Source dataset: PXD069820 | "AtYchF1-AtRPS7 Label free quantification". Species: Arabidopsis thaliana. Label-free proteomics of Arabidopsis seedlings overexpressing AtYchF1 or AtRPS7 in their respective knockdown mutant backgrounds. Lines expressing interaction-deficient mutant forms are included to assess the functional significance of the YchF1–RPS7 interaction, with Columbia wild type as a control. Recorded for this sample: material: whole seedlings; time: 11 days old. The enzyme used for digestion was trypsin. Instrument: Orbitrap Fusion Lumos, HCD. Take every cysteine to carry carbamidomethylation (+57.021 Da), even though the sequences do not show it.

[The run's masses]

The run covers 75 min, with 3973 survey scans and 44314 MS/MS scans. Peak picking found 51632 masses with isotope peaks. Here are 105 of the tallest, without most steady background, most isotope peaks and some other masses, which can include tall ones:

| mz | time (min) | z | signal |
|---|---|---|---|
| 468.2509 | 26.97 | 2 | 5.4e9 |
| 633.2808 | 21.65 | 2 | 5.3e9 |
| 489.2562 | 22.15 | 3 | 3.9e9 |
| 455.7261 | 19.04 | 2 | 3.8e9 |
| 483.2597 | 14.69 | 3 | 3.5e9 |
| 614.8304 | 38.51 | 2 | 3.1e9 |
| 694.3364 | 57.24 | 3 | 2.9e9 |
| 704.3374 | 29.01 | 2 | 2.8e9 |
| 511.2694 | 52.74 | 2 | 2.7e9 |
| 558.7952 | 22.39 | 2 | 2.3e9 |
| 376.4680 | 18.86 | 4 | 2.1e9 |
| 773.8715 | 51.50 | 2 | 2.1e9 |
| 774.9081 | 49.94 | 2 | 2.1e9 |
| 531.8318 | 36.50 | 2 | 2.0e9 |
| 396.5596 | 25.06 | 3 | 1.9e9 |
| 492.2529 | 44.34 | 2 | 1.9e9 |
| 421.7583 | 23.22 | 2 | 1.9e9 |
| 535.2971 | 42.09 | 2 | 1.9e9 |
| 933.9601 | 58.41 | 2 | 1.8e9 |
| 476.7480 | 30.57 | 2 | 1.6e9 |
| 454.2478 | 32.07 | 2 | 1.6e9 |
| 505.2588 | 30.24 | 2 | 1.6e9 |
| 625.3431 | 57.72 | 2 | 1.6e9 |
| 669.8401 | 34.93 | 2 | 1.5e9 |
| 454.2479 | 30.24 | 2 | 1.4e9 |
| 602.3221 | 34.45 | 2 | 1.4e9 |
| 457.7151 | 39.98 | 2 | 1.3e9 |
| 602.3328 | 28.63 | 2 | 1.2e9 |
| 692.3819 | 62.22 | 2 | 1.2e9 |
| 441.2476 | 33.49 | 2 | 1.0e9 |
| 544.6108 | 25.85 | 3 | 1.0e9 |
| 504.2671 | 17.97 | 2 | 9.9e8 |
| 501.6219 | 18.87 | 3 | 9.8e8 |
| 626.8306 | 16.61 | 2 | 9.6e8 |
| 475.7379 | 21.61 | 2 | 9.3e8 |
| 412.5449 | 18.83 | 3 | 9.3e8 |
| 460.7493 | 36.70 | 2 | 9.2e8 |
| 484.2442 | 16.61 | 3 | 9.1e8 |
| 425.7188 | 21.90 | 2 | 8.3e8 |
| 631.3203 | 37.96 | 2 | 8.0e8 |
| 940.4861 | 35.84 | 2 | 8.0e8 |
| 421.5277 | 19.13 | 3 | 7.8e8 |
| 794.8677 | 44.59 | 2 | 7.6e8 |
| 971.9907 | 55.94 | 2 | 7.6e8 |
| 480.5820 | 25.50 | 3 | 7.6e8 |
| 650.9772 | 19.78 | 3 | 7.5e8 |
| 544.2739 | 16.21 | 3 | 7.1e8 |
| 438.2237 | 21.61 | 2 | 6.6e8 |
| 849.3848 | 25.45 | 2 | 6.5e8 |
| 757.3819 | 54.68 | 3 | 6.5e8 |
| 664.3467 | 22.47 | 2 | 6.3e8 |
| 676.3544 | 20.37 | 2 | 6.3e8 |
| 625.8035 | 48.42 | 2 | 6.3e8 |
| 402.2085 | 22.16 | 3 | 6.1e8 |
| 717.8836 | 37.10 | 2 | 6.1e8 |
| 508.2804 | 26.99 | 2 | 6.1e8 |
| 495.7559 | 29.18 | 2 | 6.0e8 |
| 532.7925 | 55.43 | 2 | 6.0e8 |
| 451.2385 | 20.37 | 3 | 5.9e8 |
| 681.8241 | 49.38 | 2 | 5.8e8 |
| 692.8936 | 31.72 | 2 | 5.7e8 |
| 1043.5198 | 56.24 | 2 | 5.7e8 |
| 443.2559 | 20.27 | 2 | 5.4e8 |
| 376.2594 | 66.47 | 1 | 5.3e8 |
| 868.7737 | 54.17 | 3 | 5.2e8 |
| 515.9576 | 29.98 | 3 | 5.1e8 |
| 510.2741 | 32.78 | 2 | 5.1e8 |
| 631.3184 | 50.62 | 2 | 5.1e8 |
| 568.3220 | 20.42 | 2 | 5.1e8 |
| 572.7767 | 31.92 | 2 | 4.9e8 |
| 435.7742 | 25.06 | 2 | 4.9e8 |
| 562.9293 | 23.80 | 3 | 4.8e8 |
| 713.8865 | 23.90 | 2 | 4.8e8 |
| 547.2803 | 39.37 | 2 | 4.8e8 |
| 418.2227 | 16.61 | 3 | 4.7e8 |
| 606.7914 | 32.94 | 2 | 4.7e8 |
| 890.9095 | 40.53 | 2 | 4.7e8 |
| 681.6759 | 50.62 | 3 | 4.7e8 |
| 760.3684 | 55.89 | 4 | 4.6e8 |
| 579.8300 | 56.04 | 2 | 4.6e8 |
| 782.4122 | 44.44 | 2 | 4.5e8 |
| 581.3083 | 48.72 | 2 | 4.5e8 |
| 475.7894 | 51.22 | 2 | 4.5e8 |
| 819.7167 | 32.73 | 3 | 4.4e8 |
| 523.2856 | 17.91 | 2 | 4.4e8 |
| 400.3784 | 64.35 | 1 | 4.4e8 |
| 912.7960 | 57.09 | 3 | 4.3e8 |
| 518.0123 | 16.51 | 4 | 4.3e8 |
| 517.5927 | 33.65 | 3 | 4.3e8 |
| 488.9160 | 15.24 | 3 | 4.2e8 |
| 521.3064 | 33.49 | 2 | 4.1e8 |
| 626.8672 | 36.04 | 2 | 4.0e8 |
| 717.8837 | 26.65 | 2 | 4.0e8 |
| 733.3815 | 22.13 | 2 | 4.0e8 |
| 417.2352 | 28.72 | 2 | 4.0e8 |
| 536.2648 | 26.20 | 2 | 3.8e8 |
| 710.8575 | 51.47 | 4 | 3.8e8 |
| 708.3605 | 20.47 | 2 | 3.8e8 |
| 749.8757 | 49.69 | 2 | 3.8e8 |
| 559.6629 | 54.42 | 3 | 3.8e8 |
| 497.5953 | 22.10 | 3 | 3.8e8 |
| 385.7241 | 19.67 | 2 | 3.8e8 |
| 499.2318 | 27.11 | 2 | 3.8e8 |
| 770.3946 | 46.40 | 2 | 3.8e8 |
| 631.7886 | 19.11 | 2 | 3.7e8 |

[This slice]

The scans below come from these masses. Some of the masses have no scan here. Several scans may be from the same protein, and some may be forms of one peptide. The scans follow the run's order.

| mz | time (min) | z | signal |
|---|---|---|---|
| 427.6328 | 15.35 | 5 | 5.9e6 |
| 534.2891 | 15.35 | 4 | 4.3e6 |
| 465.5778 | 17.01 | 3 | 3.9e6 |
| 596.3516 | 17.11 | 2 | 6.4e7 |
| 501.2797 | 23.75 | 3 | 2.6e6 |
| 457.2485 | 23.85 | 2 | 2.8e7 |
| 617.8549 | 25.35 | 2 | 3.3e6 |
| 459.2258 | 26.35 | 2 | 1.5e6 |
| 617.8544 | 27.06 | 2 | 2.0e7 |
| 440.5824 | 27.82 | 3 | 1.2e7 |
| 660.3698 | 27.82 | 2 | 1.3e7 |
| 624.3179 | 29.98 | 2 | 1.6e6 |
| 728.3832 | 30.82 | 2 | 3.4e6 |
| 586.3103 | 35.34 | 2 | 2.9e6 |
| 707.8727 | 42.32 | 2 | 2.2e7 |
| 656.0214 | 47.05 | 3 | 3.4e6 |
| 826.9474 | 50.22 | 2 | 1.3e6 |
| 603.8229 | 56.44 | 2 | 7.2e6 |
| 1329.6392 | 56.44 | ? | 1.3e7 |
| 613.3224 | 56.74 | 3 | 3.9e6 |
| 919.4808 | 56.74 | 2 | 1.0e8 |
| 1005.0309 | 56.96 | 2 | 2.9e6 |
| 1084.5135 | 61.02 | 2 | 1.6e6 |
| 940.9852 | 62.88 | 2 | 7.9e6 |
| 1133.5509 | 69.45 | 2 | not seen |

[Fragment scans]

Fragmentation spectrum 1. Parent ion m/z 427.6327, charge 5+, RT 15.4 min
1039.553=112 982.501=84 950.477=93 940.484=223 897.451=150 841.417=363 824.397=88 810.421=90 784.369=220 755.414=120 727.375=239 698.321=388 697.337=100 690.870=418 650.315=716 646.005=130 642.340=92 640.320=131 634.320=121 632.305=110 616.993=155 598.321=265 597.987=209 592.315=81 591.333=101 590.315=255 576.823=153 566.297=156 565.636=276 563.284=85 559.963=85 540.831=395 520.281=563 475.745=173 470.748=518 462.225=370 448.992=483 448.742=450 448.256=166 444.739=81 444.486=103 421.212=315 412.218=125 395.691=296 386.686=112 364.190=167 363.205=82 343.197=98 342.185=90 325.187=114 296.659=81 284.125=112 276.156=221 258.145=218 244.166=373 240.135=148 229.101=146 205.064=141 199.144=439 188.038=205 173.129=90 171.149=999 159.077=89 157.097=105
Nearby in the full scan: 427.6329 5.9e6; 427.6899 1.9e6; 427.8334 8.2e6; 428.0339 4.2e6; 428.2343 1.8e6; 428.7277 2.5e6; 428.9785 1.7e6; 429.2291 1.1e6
Interpreted peaks:
y2 +EK 276.156
y4 +GE 462.225
y5 +K 590.315
y6 +H 727.375
y6^2 364.190
y7 +N 841.417
y7^2 421.212
y8 +V 940.484
y8^2 470.748
y9 +V 1039.553
y9^2 520.281
y10^2 +I 576.823
y11^2 +M 642.340
y12^2 +P 690.870
y15^3 +GEK 565.636
y16^3 +P 597.987
y17^3 +G 616.993
y18^3 +S 646.005
b2 +VV 199.144
b4 +SG 343.197
b10 982.501
y2-H2O 258.145
y7-NH3 824.397
b4-H2O 325.187
a2 171.149
PM internal 229.101
PGE internal 284.125
PMI internal 342.185
PGEK internal 412.218
y16^3+i 598.321
Possible sequences:
1. VVSGPGEKPMIVVNHKGEEK | 99%
Source protein: Heat shock 70 kDa protein 4 (HSP70-4, Q9LHA8)

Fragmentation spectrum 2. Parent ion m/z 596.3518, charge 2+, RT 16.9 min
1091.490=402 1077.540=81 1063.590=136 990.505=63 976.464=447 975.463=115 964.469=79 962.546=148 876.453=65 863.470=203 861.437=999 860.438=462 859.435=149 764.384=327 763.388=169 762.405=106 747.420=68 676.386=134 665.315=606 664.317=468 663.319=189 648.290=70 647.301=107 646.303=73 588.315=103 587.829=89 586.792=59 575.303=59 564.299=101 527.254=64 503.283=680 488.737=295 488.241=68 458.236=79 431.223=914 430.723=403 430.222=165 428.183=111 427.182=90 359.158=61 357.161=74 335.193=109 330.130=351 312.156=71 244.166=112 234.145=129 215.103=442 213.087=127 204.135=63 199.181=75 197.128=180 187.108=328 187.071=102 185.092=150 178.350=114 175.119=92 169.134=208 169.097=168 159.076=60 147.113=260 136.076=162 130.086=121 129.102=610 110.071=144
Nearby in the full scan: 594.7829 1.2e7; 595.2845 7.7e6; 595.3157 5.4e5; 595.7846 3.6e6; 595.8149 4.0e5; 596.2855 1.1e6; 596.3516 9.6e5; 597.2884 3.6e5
Interpreted peaks:
y1 +K 147.113
y2 +G 204.135
y9 863.470
y10 +V 962.546
y11 +T 1063.590
y1-H2O 129.102
y1-NH3 130.086
y2-NH3 187.108
parent-NH3^2 587.829
Possible sequences:
1. KTVTVSSLTAGK | 80%
Source protein: Peroxiredoxin-2E, chloroplastic (PRXIIE, Q949U7), if the peptide is right

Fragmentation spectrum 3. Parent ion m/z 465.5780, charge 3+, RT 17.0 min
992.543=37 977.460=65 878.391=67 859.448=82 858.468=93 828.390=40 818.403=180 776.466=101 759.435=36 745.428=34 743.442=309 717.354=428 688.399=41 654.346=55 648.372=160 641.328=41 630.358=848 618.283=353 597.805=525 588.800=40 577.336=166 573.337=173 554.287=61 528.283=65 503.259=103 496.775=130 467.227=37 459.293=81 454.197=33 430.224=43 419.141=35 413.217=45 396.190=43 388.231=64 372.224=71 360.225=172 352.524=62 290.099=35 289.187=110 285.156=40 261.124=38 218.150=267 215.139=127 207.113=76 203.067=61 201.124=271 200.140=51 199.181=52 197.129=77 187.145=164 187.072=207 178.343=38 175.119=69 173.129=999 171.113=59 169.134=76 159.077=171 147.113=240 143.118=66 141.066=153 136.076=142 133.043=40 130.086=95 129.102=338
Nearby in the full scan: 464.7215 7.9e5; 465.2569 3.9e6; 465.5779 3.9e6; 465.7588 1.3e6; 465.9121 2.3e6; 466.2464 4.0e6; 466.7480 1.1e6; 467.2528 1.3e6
Interpreted peaks:
y1 +K 147.113
y2 +A 218.150
y5 +PYV 577.336
y6 +A 648.372
y7 +K 776.466
y9 +SE 992.543
y9^2 496.775
y10^2 +D 554.287
y11^2 +S 597.805
y12^2 +L 654.346
b2 +SL 201.124
y1-H2O 129.102
y1-NH3 130.086
y2-H2O 200.140
y7-NH3 759.435
y11-H2O^2 588.800
a2 173.129
SDS internal 290.099
SDSE internal 419.141
imm(Y) 136.076
Possible sequences:
1. SLSDSEKAPYVAK | 99%
Source protein: High mobility group B protein 2 (HMGB2, O49596) (or a close relative)
Apparently also in the isolation window: ADLGNVAAAK (2+), giving b2 187.072, y3 289.187, y4 360.225, y5 459.293, y6 573.337, y7 630.358, b7 641.328, y8 743.442, y9 858.468

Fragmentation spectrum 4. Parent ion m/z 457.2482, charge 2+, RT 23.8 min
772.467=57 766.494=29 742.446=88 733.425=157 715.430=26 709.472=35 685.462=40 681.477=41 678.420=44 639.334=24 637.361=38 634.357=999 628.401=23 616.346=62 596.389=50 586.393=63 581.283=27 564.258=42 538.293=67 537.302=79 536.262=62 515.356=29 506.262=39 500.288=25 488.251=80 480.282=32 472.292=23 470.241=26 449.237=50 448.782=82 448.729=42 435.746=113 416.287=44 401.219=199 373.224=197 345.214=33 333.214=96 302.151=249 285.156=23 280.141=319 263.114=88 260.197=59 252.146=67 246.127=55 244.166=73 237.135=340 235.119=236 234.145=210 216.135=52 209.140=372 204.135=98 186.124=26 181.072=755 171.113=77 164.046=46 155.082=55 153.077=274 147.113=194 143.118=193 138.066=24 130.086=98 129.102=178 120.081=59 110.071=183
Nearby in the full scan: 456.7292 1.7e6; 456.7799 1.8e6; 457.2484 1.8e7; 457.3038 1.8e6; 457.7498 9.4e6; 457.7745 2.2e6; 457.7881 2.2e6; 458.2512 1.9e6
Interpreted peaks:
y1 +K 147.113
y2 +S 234.145
y3 +V 333.214
y4 +F 480.282
y5 +G 537.302
y6 +P 634.357
y7 +V 733.425
b1 +(carb)-H 181.072
b2 +V 280.141
b5 +PGF 581.283
y1-H2O 129.102
y1-NH3 130.086
y2-H2O 216.135
y6-H2O 616.346
a1 153.077
a2 252.146
PG internal 155.082
PGF internal 302.151
VPGF internal 401.219
PGFVS internal 488.251
imm(H) 110.071
imm(F) 120.081
Possible sequences:
1. (carb)-HVPGFVSK | 90%
Source protein: Peroxiredoxin-2E, chloroplastic (PRXIIE, Q949U7)

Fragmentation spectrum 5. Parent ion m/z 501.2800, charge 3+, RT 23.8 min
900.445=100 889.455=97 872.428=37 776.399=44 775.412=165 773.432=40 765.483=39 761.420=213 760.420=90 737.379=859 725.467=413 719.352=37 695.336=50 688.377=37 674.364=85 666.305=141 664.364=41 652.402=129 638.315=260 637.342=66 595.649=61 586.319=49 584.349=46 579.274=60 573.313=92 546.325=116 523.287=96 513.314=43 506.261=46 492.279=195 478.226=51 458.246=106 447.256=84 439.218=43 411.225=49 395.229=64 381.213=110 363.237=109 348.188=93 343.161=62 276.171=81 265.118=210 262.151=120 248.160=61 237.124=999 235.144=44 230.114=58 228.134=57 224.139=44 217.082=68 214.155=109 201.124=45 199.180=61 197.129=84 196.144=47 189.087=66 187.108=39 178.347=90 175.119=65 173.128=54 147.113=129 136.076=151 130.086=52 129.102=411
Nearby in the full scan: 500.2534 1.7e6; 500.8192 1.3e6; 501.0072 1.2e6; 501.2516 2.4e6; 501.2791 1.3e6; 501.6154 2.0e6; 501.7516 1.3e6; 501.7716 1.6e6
Interpreted peaks:
y1 +R 175.119
y2 +S 262.151
y4 +TD 478.226
y5 +T 579.274
y6 +S 666.305
b6 652.402
b7 +L 765.483
b13^2 664.364
b4-NH3^2 197.129
Possible sequences:
1. LAKPEILASTTDSR | 90%
Source protein: At1g44820 (At1g44820, Q9LPE9)
Apparently also in the isolation window: TYVDQFTK (2+), giving y1 147.113, y2 248.160, b2 265.118, y3 395.229, y4 523.287, y5 638.315, y6 737.379, y7 900.445

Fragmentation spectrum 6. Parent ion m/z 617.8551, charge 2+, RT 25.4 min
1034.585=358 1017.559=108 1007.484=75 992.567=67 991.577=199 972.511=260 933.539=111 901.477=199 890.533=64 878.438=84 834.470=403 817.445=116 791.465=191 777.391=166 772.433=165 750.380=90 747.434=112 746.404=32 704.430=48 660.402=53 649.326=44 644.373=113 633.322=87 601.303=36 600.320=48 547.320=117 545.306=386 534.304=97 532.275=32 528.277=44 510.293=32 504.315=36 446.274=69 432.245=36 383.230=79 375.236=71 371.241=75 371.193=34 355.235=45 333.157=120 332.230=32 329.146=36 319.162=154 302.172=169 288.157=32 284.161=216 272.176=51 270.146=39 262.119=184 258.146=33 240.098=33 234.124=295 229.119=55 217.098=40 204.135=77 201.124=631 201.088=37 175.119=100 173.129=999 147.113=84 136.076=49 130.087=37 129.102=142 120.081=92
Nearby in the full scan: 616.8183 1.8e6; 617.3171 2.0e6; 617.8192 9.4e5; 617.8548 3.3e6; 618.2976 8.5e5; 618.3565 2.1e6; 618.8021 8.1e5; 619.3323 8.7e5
Interpreted peaks:
y1 +K 147.113
y3 +GK(carb) 375.236
y4 +A 446.274
y5 +T 547.320
y6 +L 660.402
y7 +S 747.434
y8 +S 834.470
y9 +V 933.539
y10 +T 1034.585
b2 +TV 201.124
b3 +T 302.172
y1-H2O 129.102
y1-NH3 130.087
y8-NH3 817.445
y10-NH3 1017.559
b3-H2O 284.161
b4-H2O 383.230
a2 173.129
TVS-H2O internal 270.146
TVS internal 288.157
Possible sequences:
1. TVTVSSLTAGK(carb)K | 90%
Source protein: Peroxiredoxin-2E, chloroplastic (PRXIIE, Q949U7)

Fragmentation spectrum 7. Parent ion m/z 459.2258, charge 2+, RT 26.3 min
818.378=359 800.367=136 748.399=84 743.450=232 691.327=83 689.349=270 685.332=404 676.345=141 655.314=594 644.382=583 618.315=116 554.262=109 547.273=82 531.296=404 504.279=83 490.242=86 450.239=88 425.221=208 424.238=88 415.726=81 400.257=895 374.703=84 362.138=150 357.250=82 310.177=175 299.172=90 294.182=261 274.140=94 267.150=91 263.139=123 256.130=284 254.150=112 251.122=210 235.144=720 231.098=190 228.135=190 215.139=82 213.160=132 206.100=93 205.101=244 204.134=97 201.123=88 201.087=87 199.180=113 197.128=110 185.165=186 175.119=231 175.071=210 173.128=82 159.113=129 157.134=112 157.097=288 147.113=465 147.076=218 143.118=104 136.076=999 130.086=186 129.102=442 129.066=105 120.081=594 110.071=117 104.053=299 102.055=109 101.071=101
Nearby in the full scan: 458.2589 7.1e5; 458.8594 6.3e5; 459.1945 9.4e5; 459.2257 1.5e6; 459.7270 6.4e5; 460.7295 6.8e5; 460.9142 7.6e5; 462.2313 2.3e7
Interpreted peaks:
y1 +K 147.113
y2 +F 294.182
y3 +M 425.221
y4 +E 554.262
y5 +T 655.314
y6 +Y 818.378
b2 +VY 263.139
y1-H2O 129.102
y1-NH3 130.086
y6-H2O 800.367
a2 235.144
TEM internal 362.138
imm(E) 102.055
imm(M) 104.053
imm(F) 120.081
imm(Y) 136.076
Possible sequences:
1. VYTEMFK | 99%
Source protein: Probable mitochondrial import inner membrane translocase subunit TIM21 (TIM21, Q1G3L1)

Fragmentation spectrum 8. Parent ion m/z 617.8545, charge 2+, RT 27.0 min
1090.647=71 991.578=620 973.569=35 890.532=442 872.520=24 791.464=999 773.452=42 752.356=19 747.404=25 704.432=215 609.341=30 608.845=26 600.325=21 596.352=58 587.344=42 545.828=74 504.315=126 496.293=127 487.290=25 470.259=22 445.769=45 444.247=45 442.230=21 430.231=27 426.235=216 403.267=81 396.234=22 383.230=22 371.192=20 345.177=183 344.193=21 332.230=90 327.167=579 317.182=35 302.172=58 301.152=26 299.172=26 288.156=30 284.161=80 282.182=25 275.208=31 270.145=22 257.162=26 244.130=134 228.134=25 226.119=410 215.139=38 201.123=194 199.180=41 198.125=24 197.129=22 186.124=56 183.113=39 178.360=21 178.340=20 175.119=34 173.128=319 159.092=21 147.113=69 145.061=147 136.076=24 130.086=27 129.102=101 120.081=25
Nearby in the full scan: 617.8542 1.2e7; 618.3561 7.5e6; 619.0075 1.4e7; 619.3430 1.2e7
Interpreted peaks:
y1 +K 147.113
y2 +K 275.208
y3 +G 332.230
y4 +A 403.267
y5 +T 504.315
y7 +SL 704.432
y8 +S 791.464
y8^2 396.234
y9 +V 890.532
y9^2 445.769
y10 +T 991.578
y10^2 496.293
y11 +V 1090.647
y11^2 545.828
b1 +(carb)-T 145.061
b2 +V 244.130
b3 +T 345.177
b4 +V 444.247
y1-H2O 129.102
y1-NH3 130.086
y5-NH3 487.290
y8-H2O 773.452
y9-H2O 872.520
y10-H2O 973.569
b2-H2O 226.119
b3-H2O 327.167
b4-H2O 426.235
a3 317.182
parent-H2O^2 608.845
parent-NH3^2 609.341
VT-CO internal 173.128
VT-H2O internal 183.113
GK internal 186.124
LT-H2O internal 197.129
VT internal 201.123
LT internal 215.139
AGK internal 257.162
TVS-H2O internal 270.145
SLT-H2O internal 284.161
TVS internal 288.156
SLT internal 302.172
Possible sequences:
1. (carb)-TVTVSSLTAGKK | 90%
Source protein: Peroxiredoxin-2E, chloroplastic (PRXIIE, Q949U7)

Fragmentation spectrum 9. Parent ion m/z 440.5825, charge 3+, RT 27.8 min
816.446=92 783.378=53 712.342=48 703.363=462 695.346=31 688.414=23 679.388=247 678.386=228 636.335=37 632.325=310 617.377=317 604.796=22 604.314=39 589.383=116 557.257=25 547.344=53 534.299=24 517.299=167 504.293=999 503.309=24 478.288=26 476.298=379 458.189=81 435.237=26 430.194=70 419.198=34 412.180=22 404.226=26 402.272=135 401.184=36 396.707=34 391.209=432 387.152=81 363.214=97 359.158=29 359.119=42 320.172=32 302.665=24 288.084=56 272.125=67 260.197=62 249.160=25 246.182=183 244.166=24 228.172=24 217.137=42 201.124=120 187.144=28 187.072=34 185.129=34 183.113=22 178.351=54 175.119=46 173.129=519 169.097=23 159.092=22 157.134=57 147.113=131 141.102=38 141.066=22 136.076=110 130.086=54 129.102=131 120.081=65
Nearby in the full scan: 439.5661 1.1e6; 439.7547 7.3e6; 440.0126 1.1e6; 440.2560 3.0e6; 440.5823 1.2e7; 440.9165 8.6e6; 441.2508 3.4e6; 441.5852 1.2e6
Interpreted peaks:
y1 +K 147.113
y2 +V 246.182
y3^2 +V 173.129
y4 +G 402.272
y5 +D 517.299
y6 +D 632.325
y7 +A 703.363
y8 +L 816.446
b2 +RY 320.172
b3 +A 391.209
b4 +I 504.293
b5 +L 617.377
b6 +A 688.414
y1-H2O 129.102
y1-NH3 130.086
y2-H2O 228.172
a3 363.214
a4 476.298
a5 589.383
AI-CO internal 157.134
AI internal 185.129
AD internal 187.072
DGV internal 272.125
DDG internal 288.084
ADDG internal 359.119
DDGV internal 387.152
imm(Y) 136.076
Possible sequences:
1. RYAILADDGVVK | 99%
Source protein: Peroxiredoxin-2E, chloroplastic (PRXIIE, Q949U7)

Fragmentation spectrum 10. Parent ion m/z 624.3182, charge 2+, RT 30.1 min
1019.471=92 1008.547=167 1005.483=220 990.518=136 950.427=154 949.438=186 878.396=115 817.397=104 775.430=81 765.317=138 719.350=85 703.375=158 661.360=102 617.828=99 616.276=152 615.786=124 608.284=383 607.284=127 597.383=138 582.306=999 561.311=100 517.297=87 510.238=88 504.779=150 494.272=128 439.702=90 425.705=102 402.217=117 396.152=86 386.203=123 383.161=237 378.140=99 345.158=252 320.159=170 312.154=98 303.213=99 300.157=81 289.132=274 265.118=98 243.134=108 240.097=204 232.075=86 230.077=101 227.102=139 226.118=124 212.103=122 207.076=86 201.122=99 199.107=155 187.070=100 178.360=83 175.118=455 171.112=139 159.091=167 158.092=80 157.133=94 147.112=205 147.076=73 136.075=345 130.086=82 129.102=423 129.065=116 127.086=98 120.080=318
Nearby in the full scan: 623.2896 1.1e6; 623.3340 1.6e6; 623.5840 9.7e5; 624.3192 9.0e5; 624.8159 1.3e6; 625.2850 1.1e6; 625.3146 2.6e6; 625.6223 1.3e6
Interpreted peaks:
y1 +K 147.112
y4 +IEQ 517.297
y5 +W 703.375
y8 +SSL 990.518
y1-H2O 129.102
y1-NH3 130.086
y3-H2O 386.203
b2-H2O 240.097
imm(W) 159.091
Possible sequences:
1. EQSSLWIEQK | 90%
Source protein: hypothetical protein (At5g49210, A0A7G2FHW9)

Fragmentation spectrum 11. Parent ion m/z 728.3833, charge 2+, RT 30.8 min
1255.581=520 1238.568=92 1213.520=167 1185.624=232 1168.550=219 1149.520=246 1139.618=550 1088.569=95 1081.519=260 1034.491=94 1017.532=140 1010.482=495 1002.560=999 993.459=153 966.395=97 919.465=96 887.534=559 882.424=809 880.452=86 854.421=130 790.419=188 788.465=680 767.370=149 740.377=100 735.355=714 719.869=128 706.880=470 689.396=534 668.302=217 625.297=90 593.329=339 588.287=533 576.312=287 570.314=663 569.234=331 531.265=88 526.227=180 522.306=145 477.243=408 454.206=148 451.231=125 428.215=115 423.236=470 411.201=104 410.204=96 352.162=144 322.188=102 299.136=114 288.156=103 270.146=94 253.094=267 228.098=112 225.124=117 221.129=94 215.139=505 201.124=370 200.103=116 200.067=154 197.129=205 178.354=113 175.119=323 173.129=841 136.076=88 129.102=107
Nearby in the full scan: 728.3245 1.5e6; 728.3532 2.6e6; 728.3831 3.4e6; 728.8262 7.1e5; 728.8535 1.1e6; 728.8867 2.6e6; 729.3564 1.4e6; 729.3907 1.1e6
Interpreted peaks:
y1 +R 175.119
y5 477.243
y6 +V 576.312
y7 +L 689.396
y8 +V 788.465
y9 +V 887.534
y10 +D 1002.560
y11 +H 1139.618
y11^2 570.314
b4 454.206
b5 +D 569.234
b6 +V 668.302
b7 +V 767.370
b8 +L 880.452
b2-H2O 200.067
b3-H2O 299.136
parent-NH3^2 719.869
VHD internal 352.162
VHDV internal 451.231
Possible sequences:
1. (carb)-SSVHDVVLVGGSTR | 75%
Source protein: Heat shock 70 kDa protein 4 (HSP70-4, Q9LHA8) (or a close relative), if the peptide is right

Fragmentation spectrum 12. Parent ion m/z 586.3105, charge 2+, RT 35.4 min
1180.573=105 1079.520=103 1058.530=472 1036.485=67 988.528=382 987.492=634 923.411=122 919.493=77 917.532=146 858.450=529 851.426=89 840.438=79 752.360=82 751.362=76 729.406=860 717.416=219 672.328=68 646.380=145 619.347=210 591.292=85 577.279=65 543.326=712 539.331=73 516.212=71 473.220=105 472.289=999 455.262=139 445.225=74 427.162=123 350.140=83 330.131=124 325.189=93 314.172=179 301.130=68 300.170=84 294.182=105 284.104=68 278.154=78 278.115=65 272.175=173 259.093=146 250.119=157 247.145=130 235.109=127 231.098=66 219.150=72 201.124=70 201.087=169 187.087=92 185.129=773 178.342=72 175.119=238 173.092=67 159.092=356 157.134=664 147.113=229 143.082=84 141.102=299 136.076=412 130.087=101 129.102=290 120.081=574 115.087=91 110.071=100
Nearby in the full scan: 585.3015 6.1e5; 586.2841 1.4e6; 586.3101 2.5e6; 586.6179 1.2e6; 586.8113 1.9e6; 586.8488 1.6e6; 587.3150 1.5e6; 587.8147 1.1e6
Interpreted peaks:
y1 +R 175.119
y4 +PSI 472.289
y5 +A 543.326
y6 +W 729.406
y7 +E 858.450
y8 +E 987.492
y9 +A 1058.530
b2 +IA 185.129
b3 +E 314.172
y4-NH3 455.262
y7-H2O 840.438
a2 157.134
AE-CO internal 173.092
AE internal 201.087
SI internal 201.124
EE-CO internal 231.098
EE internal 259.093
AEE internal 330.131
AEEW internal 516.212
imm(W) 159.092
Possible sequences:
1. IAEEWAPSIR | 99%
Source protein: At1g44820 (At1g44820, Q9LPE9)
Apparently also in the isolation window: IWNYTCDGKPEVFK (3+), giving y1 147.113, y2 294.182, b2 300.170, b4 577.279, y5 619.347, y8 919.493, y9 1079.520, y10 1180.573

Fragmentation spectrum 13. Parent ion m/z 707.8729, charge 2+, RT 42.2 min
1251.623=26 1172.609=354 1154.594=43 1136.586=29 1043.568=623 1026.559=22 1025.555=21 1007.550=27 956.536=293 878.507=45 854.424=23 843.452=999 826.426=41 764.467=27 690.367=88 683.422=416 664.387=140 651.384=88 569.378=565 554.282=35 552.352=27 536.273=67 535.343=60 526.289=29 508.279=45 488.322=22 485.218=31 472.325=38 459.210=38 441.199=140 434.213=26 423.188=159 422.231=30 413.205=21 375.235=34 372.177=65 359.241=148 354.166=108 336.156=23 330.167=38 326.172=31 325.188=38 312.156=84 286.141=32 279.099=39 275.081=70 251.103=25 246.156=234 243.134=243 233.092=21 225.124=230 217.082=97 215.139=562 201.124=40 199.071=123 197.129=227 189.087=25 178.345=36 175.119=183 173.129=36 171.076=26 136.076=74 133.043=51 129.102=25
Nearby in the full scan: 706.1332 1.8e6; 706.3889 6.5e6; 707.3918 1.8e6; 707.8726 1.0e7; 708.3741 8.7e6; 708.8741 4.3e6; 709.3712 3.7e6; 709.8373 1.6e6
Interpreted peaks:
y1 +R 175.119
y2 +A 246.156
y3 +I 359.241
y4 +I 472.325
y5 +P 569.378
y6 +N 683.422
y7 +C 843.452
y7^2 422.231
y8 +L 956.536
y9 +S 1043.568
y10 +E 1172.609
b2 +EL 243.134
b3 +E 372.177
b4 +S 459.210
y5-NH3 552.352
y7-NH3 826.426
y9-H2O 1025.555
y10-H2O 1154.594
b2-H2O 225.124
b3-H2O 354.166
b4-H2O 441.199
b5-H2O 554.282
a2 215.139
SL-CO internal 173.129
ES-CO internal 189.087
ES-H2O internal 199.071
SL internal 201.124
ES internal 217.082
CN internal 275.081
LES-H2O internal 312.156
NPI internal 325.188
LES internal 330.167
LCNP internal 485.218
imm(C(cam)) 133.043
y9-H2O+i 1026.559
Possible sequences:
1. ELESLCNPIIAR | 99%
Source protein: Heat shock 70 kDa protein 4 (HSP70-4, Q9LHA8)
Apparently also in the isolation window: YDEENIYISIR (2+), giving b2 279.099, y3 375.235, y4 488.322, y5 651.384, y6 764.467, y7 878.507, y8 1007.550, y10 1251.623

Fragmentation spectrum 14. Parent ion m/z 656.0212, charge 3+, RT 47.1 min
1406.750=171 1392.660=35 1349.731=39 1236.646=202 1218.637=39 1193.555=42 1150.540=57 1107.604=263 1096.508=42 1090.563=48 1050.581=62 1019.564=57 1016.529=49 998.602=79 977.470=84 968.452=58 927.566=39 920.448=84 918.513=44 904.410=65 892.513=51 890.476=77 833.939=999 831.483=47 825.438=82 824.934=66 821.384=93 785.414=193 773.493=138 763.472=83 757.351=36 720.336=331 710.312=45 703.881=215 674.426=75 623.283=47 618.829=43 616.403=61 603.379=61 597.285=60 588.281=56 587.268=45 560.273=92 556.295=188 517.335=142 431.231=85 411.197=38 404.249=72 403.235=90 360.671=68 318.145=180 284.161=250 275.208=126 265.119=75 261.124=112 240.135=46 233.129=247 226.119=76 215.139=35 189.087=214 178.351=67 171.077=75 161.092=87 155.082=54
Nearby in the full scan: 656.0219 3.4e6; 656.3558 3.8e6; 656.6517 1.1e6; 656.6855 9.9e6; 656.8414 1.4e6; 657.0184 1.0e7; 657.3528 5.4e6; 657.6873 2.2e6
Interpreted peaks:
y5 623.283
y6 +P 720.336
y6^2 360.671
y7 +T 821.384
y7^2 411.197
y8 +F 968.452
y10 +GA 1096.508
y11 +P 1193.555
y11^2 597.285
b6 674.426
b7 +V 773.493
b9 +PG 927.566
b10 +A 998.602
y11-H2O^2 588.281
Possible sequences:
1. KTILFAVPGAFTPTCSQK | 99%
Source protein: Peroxiredoxin-2E, chloroplastic (PRXIIE, Q949U7)
Apparently also in the isolation window: TSIPYGLEGGTEFVLEKK (3+), giving b2 189.087, y2 275.208, y3 404.249, y4 517.335, y5 616.403, y6 763.472, y7 892.513, y9 1050.581, y10 1107.604, y11 1236.646, y12 1349.731, y13 1406.750

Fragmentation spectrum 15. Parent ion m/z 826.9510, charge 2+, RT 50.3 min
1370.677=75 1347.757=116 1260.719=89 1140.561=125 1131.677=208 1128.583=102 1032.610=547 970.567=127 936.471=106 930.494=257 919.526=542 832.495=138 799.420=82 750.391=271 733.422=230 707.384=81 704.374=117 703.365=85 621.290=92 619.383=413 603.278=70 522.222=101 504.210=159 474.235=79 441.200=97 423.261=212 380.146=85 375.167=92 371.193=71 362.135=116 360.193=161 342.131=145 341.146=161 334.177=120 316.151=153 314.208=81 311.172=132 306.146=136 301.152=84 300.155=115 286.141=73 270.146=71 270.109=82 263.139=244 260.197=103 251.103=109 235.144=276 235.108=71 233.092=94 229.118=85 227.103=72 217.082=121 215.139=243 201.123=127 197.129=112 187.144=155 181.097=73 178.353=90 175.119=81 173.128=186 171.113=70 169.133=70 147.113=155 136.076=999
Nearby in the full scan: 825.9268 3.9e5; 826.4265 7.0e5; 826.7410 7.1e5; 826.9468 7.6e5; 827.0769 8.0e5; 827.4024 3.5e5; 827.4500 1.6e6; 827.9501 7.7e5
Interpreted peaks:
y1 +K 147.113
y2 +L 260.197
y3 +Y 423.261
y5 +PV 619.383
y6 +N 733.422
y7 +V 832.495
y8 +S 919.526
y9 +I 1032.610
y10 +V 1131.677
y11 +E 1260.719
y12 +S 1347.757
b3 +AAY 306.146
b5 +SE 522.222
b6 +V 621.290
b4-H2O 375.167
b5-H2O 504.210
b6-H2O 603.278
PV-CO internal 169.133
IS-CO internal 173.128
PV internal 197.129
IS internal 201.123
SE internal 217.082
EV internal 229.118
YS-H2O internal 233.092
AY internal 235.108
VY-CO internal 235.144
YS internal 251.103
VY internal 263.139
SVN internal 301.152
VNP internal 311.172
SEV internal 316.151
PVY internal 360.193
YSE-H2O internal 362.135
YSE internal 380.146
NPVY internal 474.235
imm(Y) 136.076
Possible sequences:
1. AAYSEVISVNPVYLK | 99%
Source protein: At1g44820 (At1g44820, Q9LPE9)

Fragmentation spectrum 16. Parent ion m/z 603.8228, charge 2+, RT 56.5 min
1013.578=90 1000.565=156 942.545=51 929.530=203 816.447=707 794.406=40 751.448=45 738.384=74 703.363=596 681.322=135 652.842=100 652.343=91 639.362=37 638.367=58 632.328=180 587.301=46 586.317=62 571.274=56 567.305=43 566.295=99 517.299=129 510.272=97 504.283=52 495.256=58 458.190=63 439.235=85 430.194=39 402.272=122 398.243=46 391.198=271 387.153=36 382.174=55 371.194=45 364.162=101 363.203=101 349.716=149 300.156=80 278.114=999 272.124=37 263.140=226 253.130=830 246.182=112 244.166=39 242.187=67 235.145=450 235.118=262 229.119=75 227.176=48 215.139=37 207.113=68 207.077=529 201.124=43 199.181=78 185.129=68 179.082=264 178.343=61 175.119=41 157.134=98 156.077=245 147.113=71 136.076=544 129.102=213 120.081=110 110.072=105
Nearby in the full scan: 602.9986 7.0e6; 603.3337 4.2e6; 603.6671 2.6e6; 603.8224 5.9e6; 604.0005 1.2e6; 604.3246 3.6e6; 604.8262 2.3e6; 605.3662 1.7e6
Relative to scan 9, this peptide measures about 113.09 Da lighter. The peaks in common include that scan's y1, y2, y4, y5, y6, y7 and y8. Shifted by that mass: scan 9's b2 to 207.077 (b1 here), b3 to 278.114 (b2 here), b4 to 391.198 (b3 here), b5 to 504.283 (b4 here).
Interpreted peaks:
y1 +K 147.113
y2 +V 246.182
y4 +GV 402.272
y5 +D 517.299
y6 +D 632.328
y7 +A 703.363
y8 +L 816.447
y9 +I 929.530
y10 +A 1000.565
b1 +(carb)-Y 207.077
b2 +A 278.114
b3 +I 391.198
b4 +L 504.283
y1-H2O 129.102
a1 179.082
a3 363.203
AI-CO internal 157.134
AI internal 185.129
IL-CO internal 199.181
IL internal 227.176
DGV internal 272.124
LAD internal 300.156
DGVV internal 371.194
DDGV internal 387.153
imm(Y) 136.076
Possible sequences:
1. (carb)-YAILADDGVVK | 90%
Source protein: Peroxiredoxin-2E, chloroplastic (PRXIIE, Q949U7)

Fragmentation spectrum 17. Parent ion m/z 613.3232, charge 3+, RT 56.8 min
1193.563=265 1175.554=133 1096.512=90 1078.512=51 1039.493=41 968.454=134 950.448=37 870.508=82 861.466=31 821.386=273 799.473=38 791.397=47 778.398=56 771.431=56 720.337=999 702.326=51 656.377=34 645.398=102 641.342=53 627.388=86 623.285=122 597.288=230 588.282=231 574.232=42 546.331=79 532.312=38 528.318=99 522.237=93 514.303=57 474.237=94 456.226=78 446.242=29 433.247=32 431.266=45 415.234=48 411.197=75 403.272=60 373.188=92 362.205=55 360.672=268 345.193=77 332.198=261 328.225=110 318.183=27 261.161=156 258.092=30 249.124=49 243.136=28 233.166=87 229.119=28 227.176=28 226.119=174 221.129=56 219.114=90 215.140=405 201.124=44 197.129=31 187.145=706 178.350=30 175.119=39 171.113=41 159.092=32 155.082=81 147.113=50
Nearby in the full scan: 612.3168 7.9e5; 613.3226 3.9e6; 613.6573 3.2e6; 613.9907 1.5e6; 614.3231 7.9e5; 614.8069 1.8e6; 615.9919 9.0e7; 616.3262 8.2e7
Compared with scan 14, the neutral mass is about 128.09 Da lighter. The peaks in common include scan 14's y6, y6^2, y7, y7^2, y8, y10, y11 and y11^2. Shifted by that mass: that scan's b6 to 546.331 (b5 here), b7 to 645.398 (b6 here), b9 to 799.473 (b8 here), b10 to 870.508 (b9 here).
Interpreted peaks:
y1 +K 147.113
y3 +SQ 362.205
y4 +C 522.237
y5 +T 623.285
y6 +P 720.337
y6^2 360.672
y7 +T 821.386
y7^2 411.197
y8 +F 968.454
y9 +A 1039.493
y10 +G 1096.512
y11 +P 1193.563
y11^2 597.288
b2 +TI 215.140
b3 +L 328.225
b5 +FA 546.331
b6 +V 645.398
b8 +PG 799.473
b9 +A 870.508
y6-H2O 702.326
y8-H2O 950.448
y10-H2O 1078.512
y11-H2O 1175.554
y11-H2O^2 588.282
b2-H2O 197.129
b5-H2O 528.318
b6-H2O 627.388
a2 187.145
PG internal 155.082
AV internal 171.113
FA internal 219.114
FT-CO internal 221.129
PGA internal 226.119
IL internal 227.176
LF-CO internal 233.166
FT internal 249.124
LF internal 261.161
FAV internal 318.183
LFA internal 332.198
PGAF internal 373.188
FAVP internal 415.234
LFAV internal 431.266
PGAFT internal 474.237
PTCSQ internal 574.232
Possible sequences:
1. TILFAVPGAFTPTCSQK | 99%
Source protein: Peroxiredoxin-2E, chloroplastic (PRXIIE, Q949U7)

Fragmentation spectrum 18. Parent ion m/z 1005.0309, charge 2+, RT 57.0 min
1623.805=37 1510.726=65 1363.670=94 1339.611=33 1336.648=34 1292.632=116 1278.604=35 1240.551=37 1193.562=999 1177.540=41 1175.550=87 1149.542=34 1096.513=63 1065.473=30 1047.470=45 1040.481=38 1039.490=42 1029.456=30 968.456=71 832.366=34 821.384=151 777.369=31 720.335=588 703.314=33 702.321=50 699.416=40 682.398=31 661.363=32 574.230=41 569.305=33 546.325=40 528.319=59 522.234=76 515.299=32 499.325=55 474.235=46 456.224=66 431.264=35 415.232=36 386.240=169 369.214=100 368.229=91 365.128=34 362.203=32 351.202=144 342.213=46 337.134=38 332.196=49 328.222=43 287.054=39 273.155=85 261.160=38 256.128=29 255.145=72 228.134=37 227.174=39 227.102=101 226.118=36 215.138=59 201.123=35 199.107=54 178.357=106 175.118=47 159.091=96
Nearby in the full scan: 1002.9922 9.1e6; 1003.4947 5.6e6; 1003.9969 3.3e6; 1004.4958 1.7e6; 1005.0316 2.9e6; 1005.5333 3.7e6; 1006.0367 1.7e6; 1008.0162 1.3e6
Relative to scan 14, this peptide measures about 43.01 Da heavier. Recurring here: scan 14's y6, y7, y8, y10 and y11.
Interpreted peaks:
y3 +SQK 362.203
y4 +C 522.234
y6 +PT 720.335
y7 +T 821.384
y8 +F 968.456
y9 +A 1039.490
y10 +G 1096.513
y11 +P 1193.562
y12 +V 1292.632
y13 +A 1363.670
y14 +F 1510.726
b2 +K(carb)T 273.155
b3 +I 386.240
b4 +L 499.325
y6-H2O 702.321
y6-NH3 703.314
y11-H2O 1175.550
b2-H2O 255.145
b2-NH3 256.128
b3-H2O 368.229
b3-NH3 369.214
b6-H2O 699.416
TP internal 199.107
TI internal 215.138
PGA internal 226.118
IL internal 227.174
LF internal 261.160
TIL internal 328.222
LFA internal 332.196
FAVP internal 415.232
LFAV internal 431.264
PGAFT internal 474.235
PTCSQ internal 574.230
Possible sequences:
1. K(carb)TILFAVPGAFTPTCSQK | 60%
2. (carb)-KTILFAVPGAFTPTCSQK | 30%
These differ only in where the modification sits.
Source protein: Peroxiredoxin-2E, chloroplastic (PRXIIE, Q949U7)

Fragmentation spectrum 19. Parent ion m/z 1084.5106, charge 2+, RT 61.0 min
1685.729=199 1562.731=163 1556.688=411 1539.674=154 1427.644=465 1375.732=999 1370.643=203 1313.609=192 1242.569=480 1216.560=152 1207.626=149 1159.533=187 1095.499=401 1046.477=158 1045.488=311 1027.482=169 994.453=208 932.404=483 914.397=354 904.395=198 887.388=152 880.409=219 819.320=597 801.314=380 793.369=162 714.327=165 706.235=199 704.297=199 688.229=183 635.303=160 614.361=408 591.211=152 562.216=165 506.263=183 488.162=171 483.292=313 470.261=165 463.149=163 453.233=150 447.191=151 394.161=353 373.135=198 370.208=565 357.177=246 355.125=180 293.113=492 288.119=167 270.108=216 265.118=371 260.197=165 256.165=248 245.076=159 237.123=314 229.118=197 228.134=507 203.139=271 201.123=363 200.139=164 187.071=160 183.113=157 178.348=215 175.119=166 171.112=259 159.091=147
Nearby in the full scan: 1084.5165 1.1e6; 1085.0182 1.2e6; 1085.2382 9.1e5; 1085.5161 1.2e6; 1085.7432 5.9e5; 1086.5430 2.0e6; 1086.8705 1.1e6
Interpreted peaks:
y2 +LK 260.197
y4 +DM 506.263
y5 +E 635.303
y7 +SA 793.369
y8 +S 880.409
y9 +N 994.453
y10 +T 1095.499
y11 +F 1242.569
y12 +A 1313.609
y14 +GG 1427.644
y14^2 714.327
y15 +E 1556.688
y16 +E 1685.729
b2 +(carb)-VL 256.165
b3 +N 370.208
b4 +L 483.292
y15-NH3 1539.674
SAE-H2O internal 270.108
SAE internal 288.119
NLE internal 357.177
EEGG internal 373.135
LNLE internal 470.261
Possible sequences:
1. (carb)-VLNLEEGGAFTNSSAEDMLK | 70%
Source protein: Peroxiredoxin-2E, chloroplastic (PRXIIE, Q949U7), if the peptide is right

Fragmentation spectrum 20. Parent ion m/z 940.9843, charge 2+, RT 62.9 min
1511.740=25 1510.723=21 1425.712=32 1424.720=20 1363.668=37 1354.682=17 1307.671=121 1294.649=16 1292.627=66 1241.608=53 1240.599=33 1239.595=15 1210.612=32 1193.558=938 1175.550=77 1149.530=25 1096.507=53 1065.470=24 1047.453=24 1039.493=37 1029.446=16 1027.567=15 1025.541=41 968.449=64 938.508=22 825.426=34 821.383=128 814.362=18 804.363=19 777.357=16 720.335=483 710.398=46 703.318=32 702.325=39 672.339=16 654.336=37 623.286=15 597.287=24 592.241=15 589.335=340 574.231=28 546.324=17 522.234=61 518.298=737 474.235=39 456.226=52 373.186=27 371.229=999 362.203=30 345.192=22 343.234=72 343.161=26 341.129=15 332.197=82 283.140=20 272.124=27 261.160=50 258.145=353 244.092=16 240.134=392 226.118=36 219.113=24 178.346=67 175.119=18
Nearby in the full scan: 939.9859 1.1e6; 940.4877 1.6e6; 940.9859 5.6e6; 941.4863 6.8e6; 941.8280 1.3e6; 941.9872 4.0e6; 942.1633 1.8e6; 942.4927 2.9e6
Against scan 17, the neutral mass is about 43.01 Da heavier. The peaks in common include scan 17's y5, y6, y7, y8, y9, y10, y11 and y11^2. Moved by the same mass: that scan's b2 to 258.145, b3 to 371.229, b5 to 589.335.
Interpreted peaks:
y3 +SQK 362.203
y4 +C 522.234
y5 +T 623.286
y6 +P 720.335
y7 +T 821.383
y8 +F 968.449
y9 +A 1039.493
y10 +G 1096.507
y11 +P 1193.558
y11^2 597.287
y12 +V 1292.627
y13 +A 1363.668
y14 +F 1510.723
b2 +(carb)-TI 258.145
b3 +L 371.229
b4 +F 518.298
b5 +A 589.335
y6-H2O 702.325
y7-NH3 804.363
y11-H2O 1175.550
b2-H2O 240.134
a3 343.234
FA internal 219.113
PGA internal 226.118
LF internal 261.160
LFA internal 332.197
PGAF internal 373.186
PGAFT internal 474.235
PTCSQ internal 574.231
Possible sequences:
1. (carb)-TILFAVPGAFTPTCSQK | 90%
Source protein: Peroxiredoxin-2E, chloroplastic (PRXIIE, Q949U7)

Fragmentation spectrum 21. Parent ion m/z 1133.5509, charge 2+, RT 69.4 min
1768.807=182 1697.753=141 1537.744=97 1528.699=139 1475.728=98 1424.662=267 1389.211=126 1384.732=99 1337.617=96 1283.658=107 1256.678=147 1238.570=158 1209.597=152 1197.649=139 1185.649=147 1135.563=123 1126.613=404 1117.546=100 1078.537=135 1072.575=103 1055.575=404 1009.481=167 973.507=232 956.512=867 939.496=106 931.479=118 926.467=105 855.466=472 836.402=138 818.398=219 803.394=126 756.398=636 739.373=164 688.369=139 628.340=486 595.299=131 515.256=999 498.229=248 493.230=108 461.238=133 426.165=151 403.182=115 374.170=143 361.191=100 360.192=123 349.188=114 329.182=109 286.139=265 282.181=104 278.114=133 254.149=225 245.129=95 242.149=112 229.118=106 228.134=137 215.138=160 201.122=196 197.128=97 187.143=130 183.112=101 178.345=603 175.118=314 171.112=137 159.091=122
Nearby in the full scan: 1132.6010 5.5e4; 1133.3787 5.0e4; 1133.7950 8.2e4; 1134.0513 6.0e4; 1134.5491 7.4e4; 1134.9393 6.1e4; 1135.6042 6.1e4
Interpreted peaks:
y1 +R 175.118
y8 1009.481
y10 +ND 1238.570
y11 +V 1337.617
y12 +S 1424.662
y13 +I 1537.744
y14 +C 1697.753
y15 +A 1768.807
b2 +GI 171.112
b3 +D 286.139
b14 1475.728
imm(W) 159.091
Possible sequences:
1. GIDVIACISVNDAFVMEAWR | 99%
Source protein: Peroxiredoxin-2E, chloroplastic (PRXIIE, Q949U7)

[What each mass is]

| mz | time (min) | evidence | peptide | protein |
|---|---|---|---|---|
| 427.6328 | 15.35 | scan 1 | VVSGPGEKPMIVVNHKGEEK | HSP70-4 |
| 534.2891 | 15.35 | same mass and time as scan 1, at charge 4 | VVSGPGEKPMIVVNHKGEEK | HSP70-4 |
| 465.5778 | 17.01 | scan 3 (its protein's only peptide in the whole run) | SLSDSEKAPYVAK | HMGB2 (or a close relative) (rests on one peptide) |
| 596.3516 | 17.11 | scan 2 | KTVTVSSLTAGK (uncertain) | PRXIIE, if the peptide is right |
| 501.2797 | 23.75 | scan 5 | LAKPEILASTTDSR | At1g44820 (Q9LPE9) |
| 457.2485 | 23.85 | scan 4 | (carb)-HVPGFVSK | PRXIIE |
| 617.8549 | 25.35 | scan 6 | TVTVSSLTAGK(carb)K | PRXIIE |
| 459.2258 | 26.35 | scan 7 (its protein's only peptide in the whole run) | VYTEMFK | TIM21 (rests on one peptide) |
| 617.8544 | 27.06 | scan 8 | (carb)-TVTVSSLTAGKK | PRXIIE |
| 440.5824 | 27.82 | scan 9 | RYAILADDGVVK | PRXIIE |
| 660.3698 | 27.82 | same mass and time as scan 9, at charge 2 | RYAILADDGVVK | PRXIIE |
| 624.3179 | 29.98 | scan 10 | EQSSLWIEQK | hypothetical protein (A0A7G2FHW9) |
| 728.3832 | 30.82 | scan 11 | (carb)-SSVHDVVLVGGSTR (uncertain) | HSP70-4 (or a close relative), if the peptide is right |
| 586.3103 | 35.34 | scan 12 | IAEEWAPSIR | At1g44820 (Q9LPE9) |
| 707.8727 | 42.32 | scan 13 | ELESLCNPIIAR | HSP70-4 |
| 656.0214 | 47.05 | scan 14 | KTILFAVPGAFTPTCSQK | PRXIIE |
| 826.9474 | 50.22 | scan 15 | AAYSEVISVNPVYLK | At1g44820 (Q9LPE9) |
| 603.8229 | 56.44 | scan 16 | (carb)-YAILADDGVVK | PRXIIE |
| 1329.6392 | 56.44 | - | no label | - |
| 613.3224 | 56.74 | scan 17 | TILFAVPGAFTPTCSQK | PRXIIE |
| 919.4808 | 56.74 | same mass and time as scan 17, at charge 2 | TILFAVPGAFTPTCSQK | PRXIIE |
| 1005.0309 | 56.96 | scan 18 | K(carb)TILFAVPGAFTPTCSQK (site uncertain) | PRXIIE |
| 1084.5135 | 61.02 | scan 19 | (carb)-VLNLEEGGAFTNSSAEDMLK (uncertain) | PRXIIE, if the peptide is right |
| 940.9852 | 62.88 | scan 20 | (carb)-TILFAVPGAFTPTCSQK | PRXIIE |
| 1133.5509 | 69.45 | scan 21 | GIDVIACISVNDAFVMEAWR | PRXIIE |

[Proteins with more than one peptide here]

- Scans 1 and 13: 2 peptides of Heat shock 70 kDa protein 4 (HSP70-4, Q9LHA8). These scans cover residues 97-116 and 604-615 of its 650 residues. Scan 11 may belong here too.
- Scans 4, 6, 8, 9, 14, 16, 17, 18, 20 and 21: 7 peptides of Peroxiredoxin-2E, chloroplastic (PRXIIE, Q949U7). These scans cover residues 96-132, 140-159 and 201-212 of its 234 residues. Scans 2 and 19 may belong here too.
- Scans 5, 12 and 15: 3 peptides of At1g44820 (At1g44820, Q9LPE9). These scans cover residues 259-273, 312-321 and 366-379 of its 438 residues.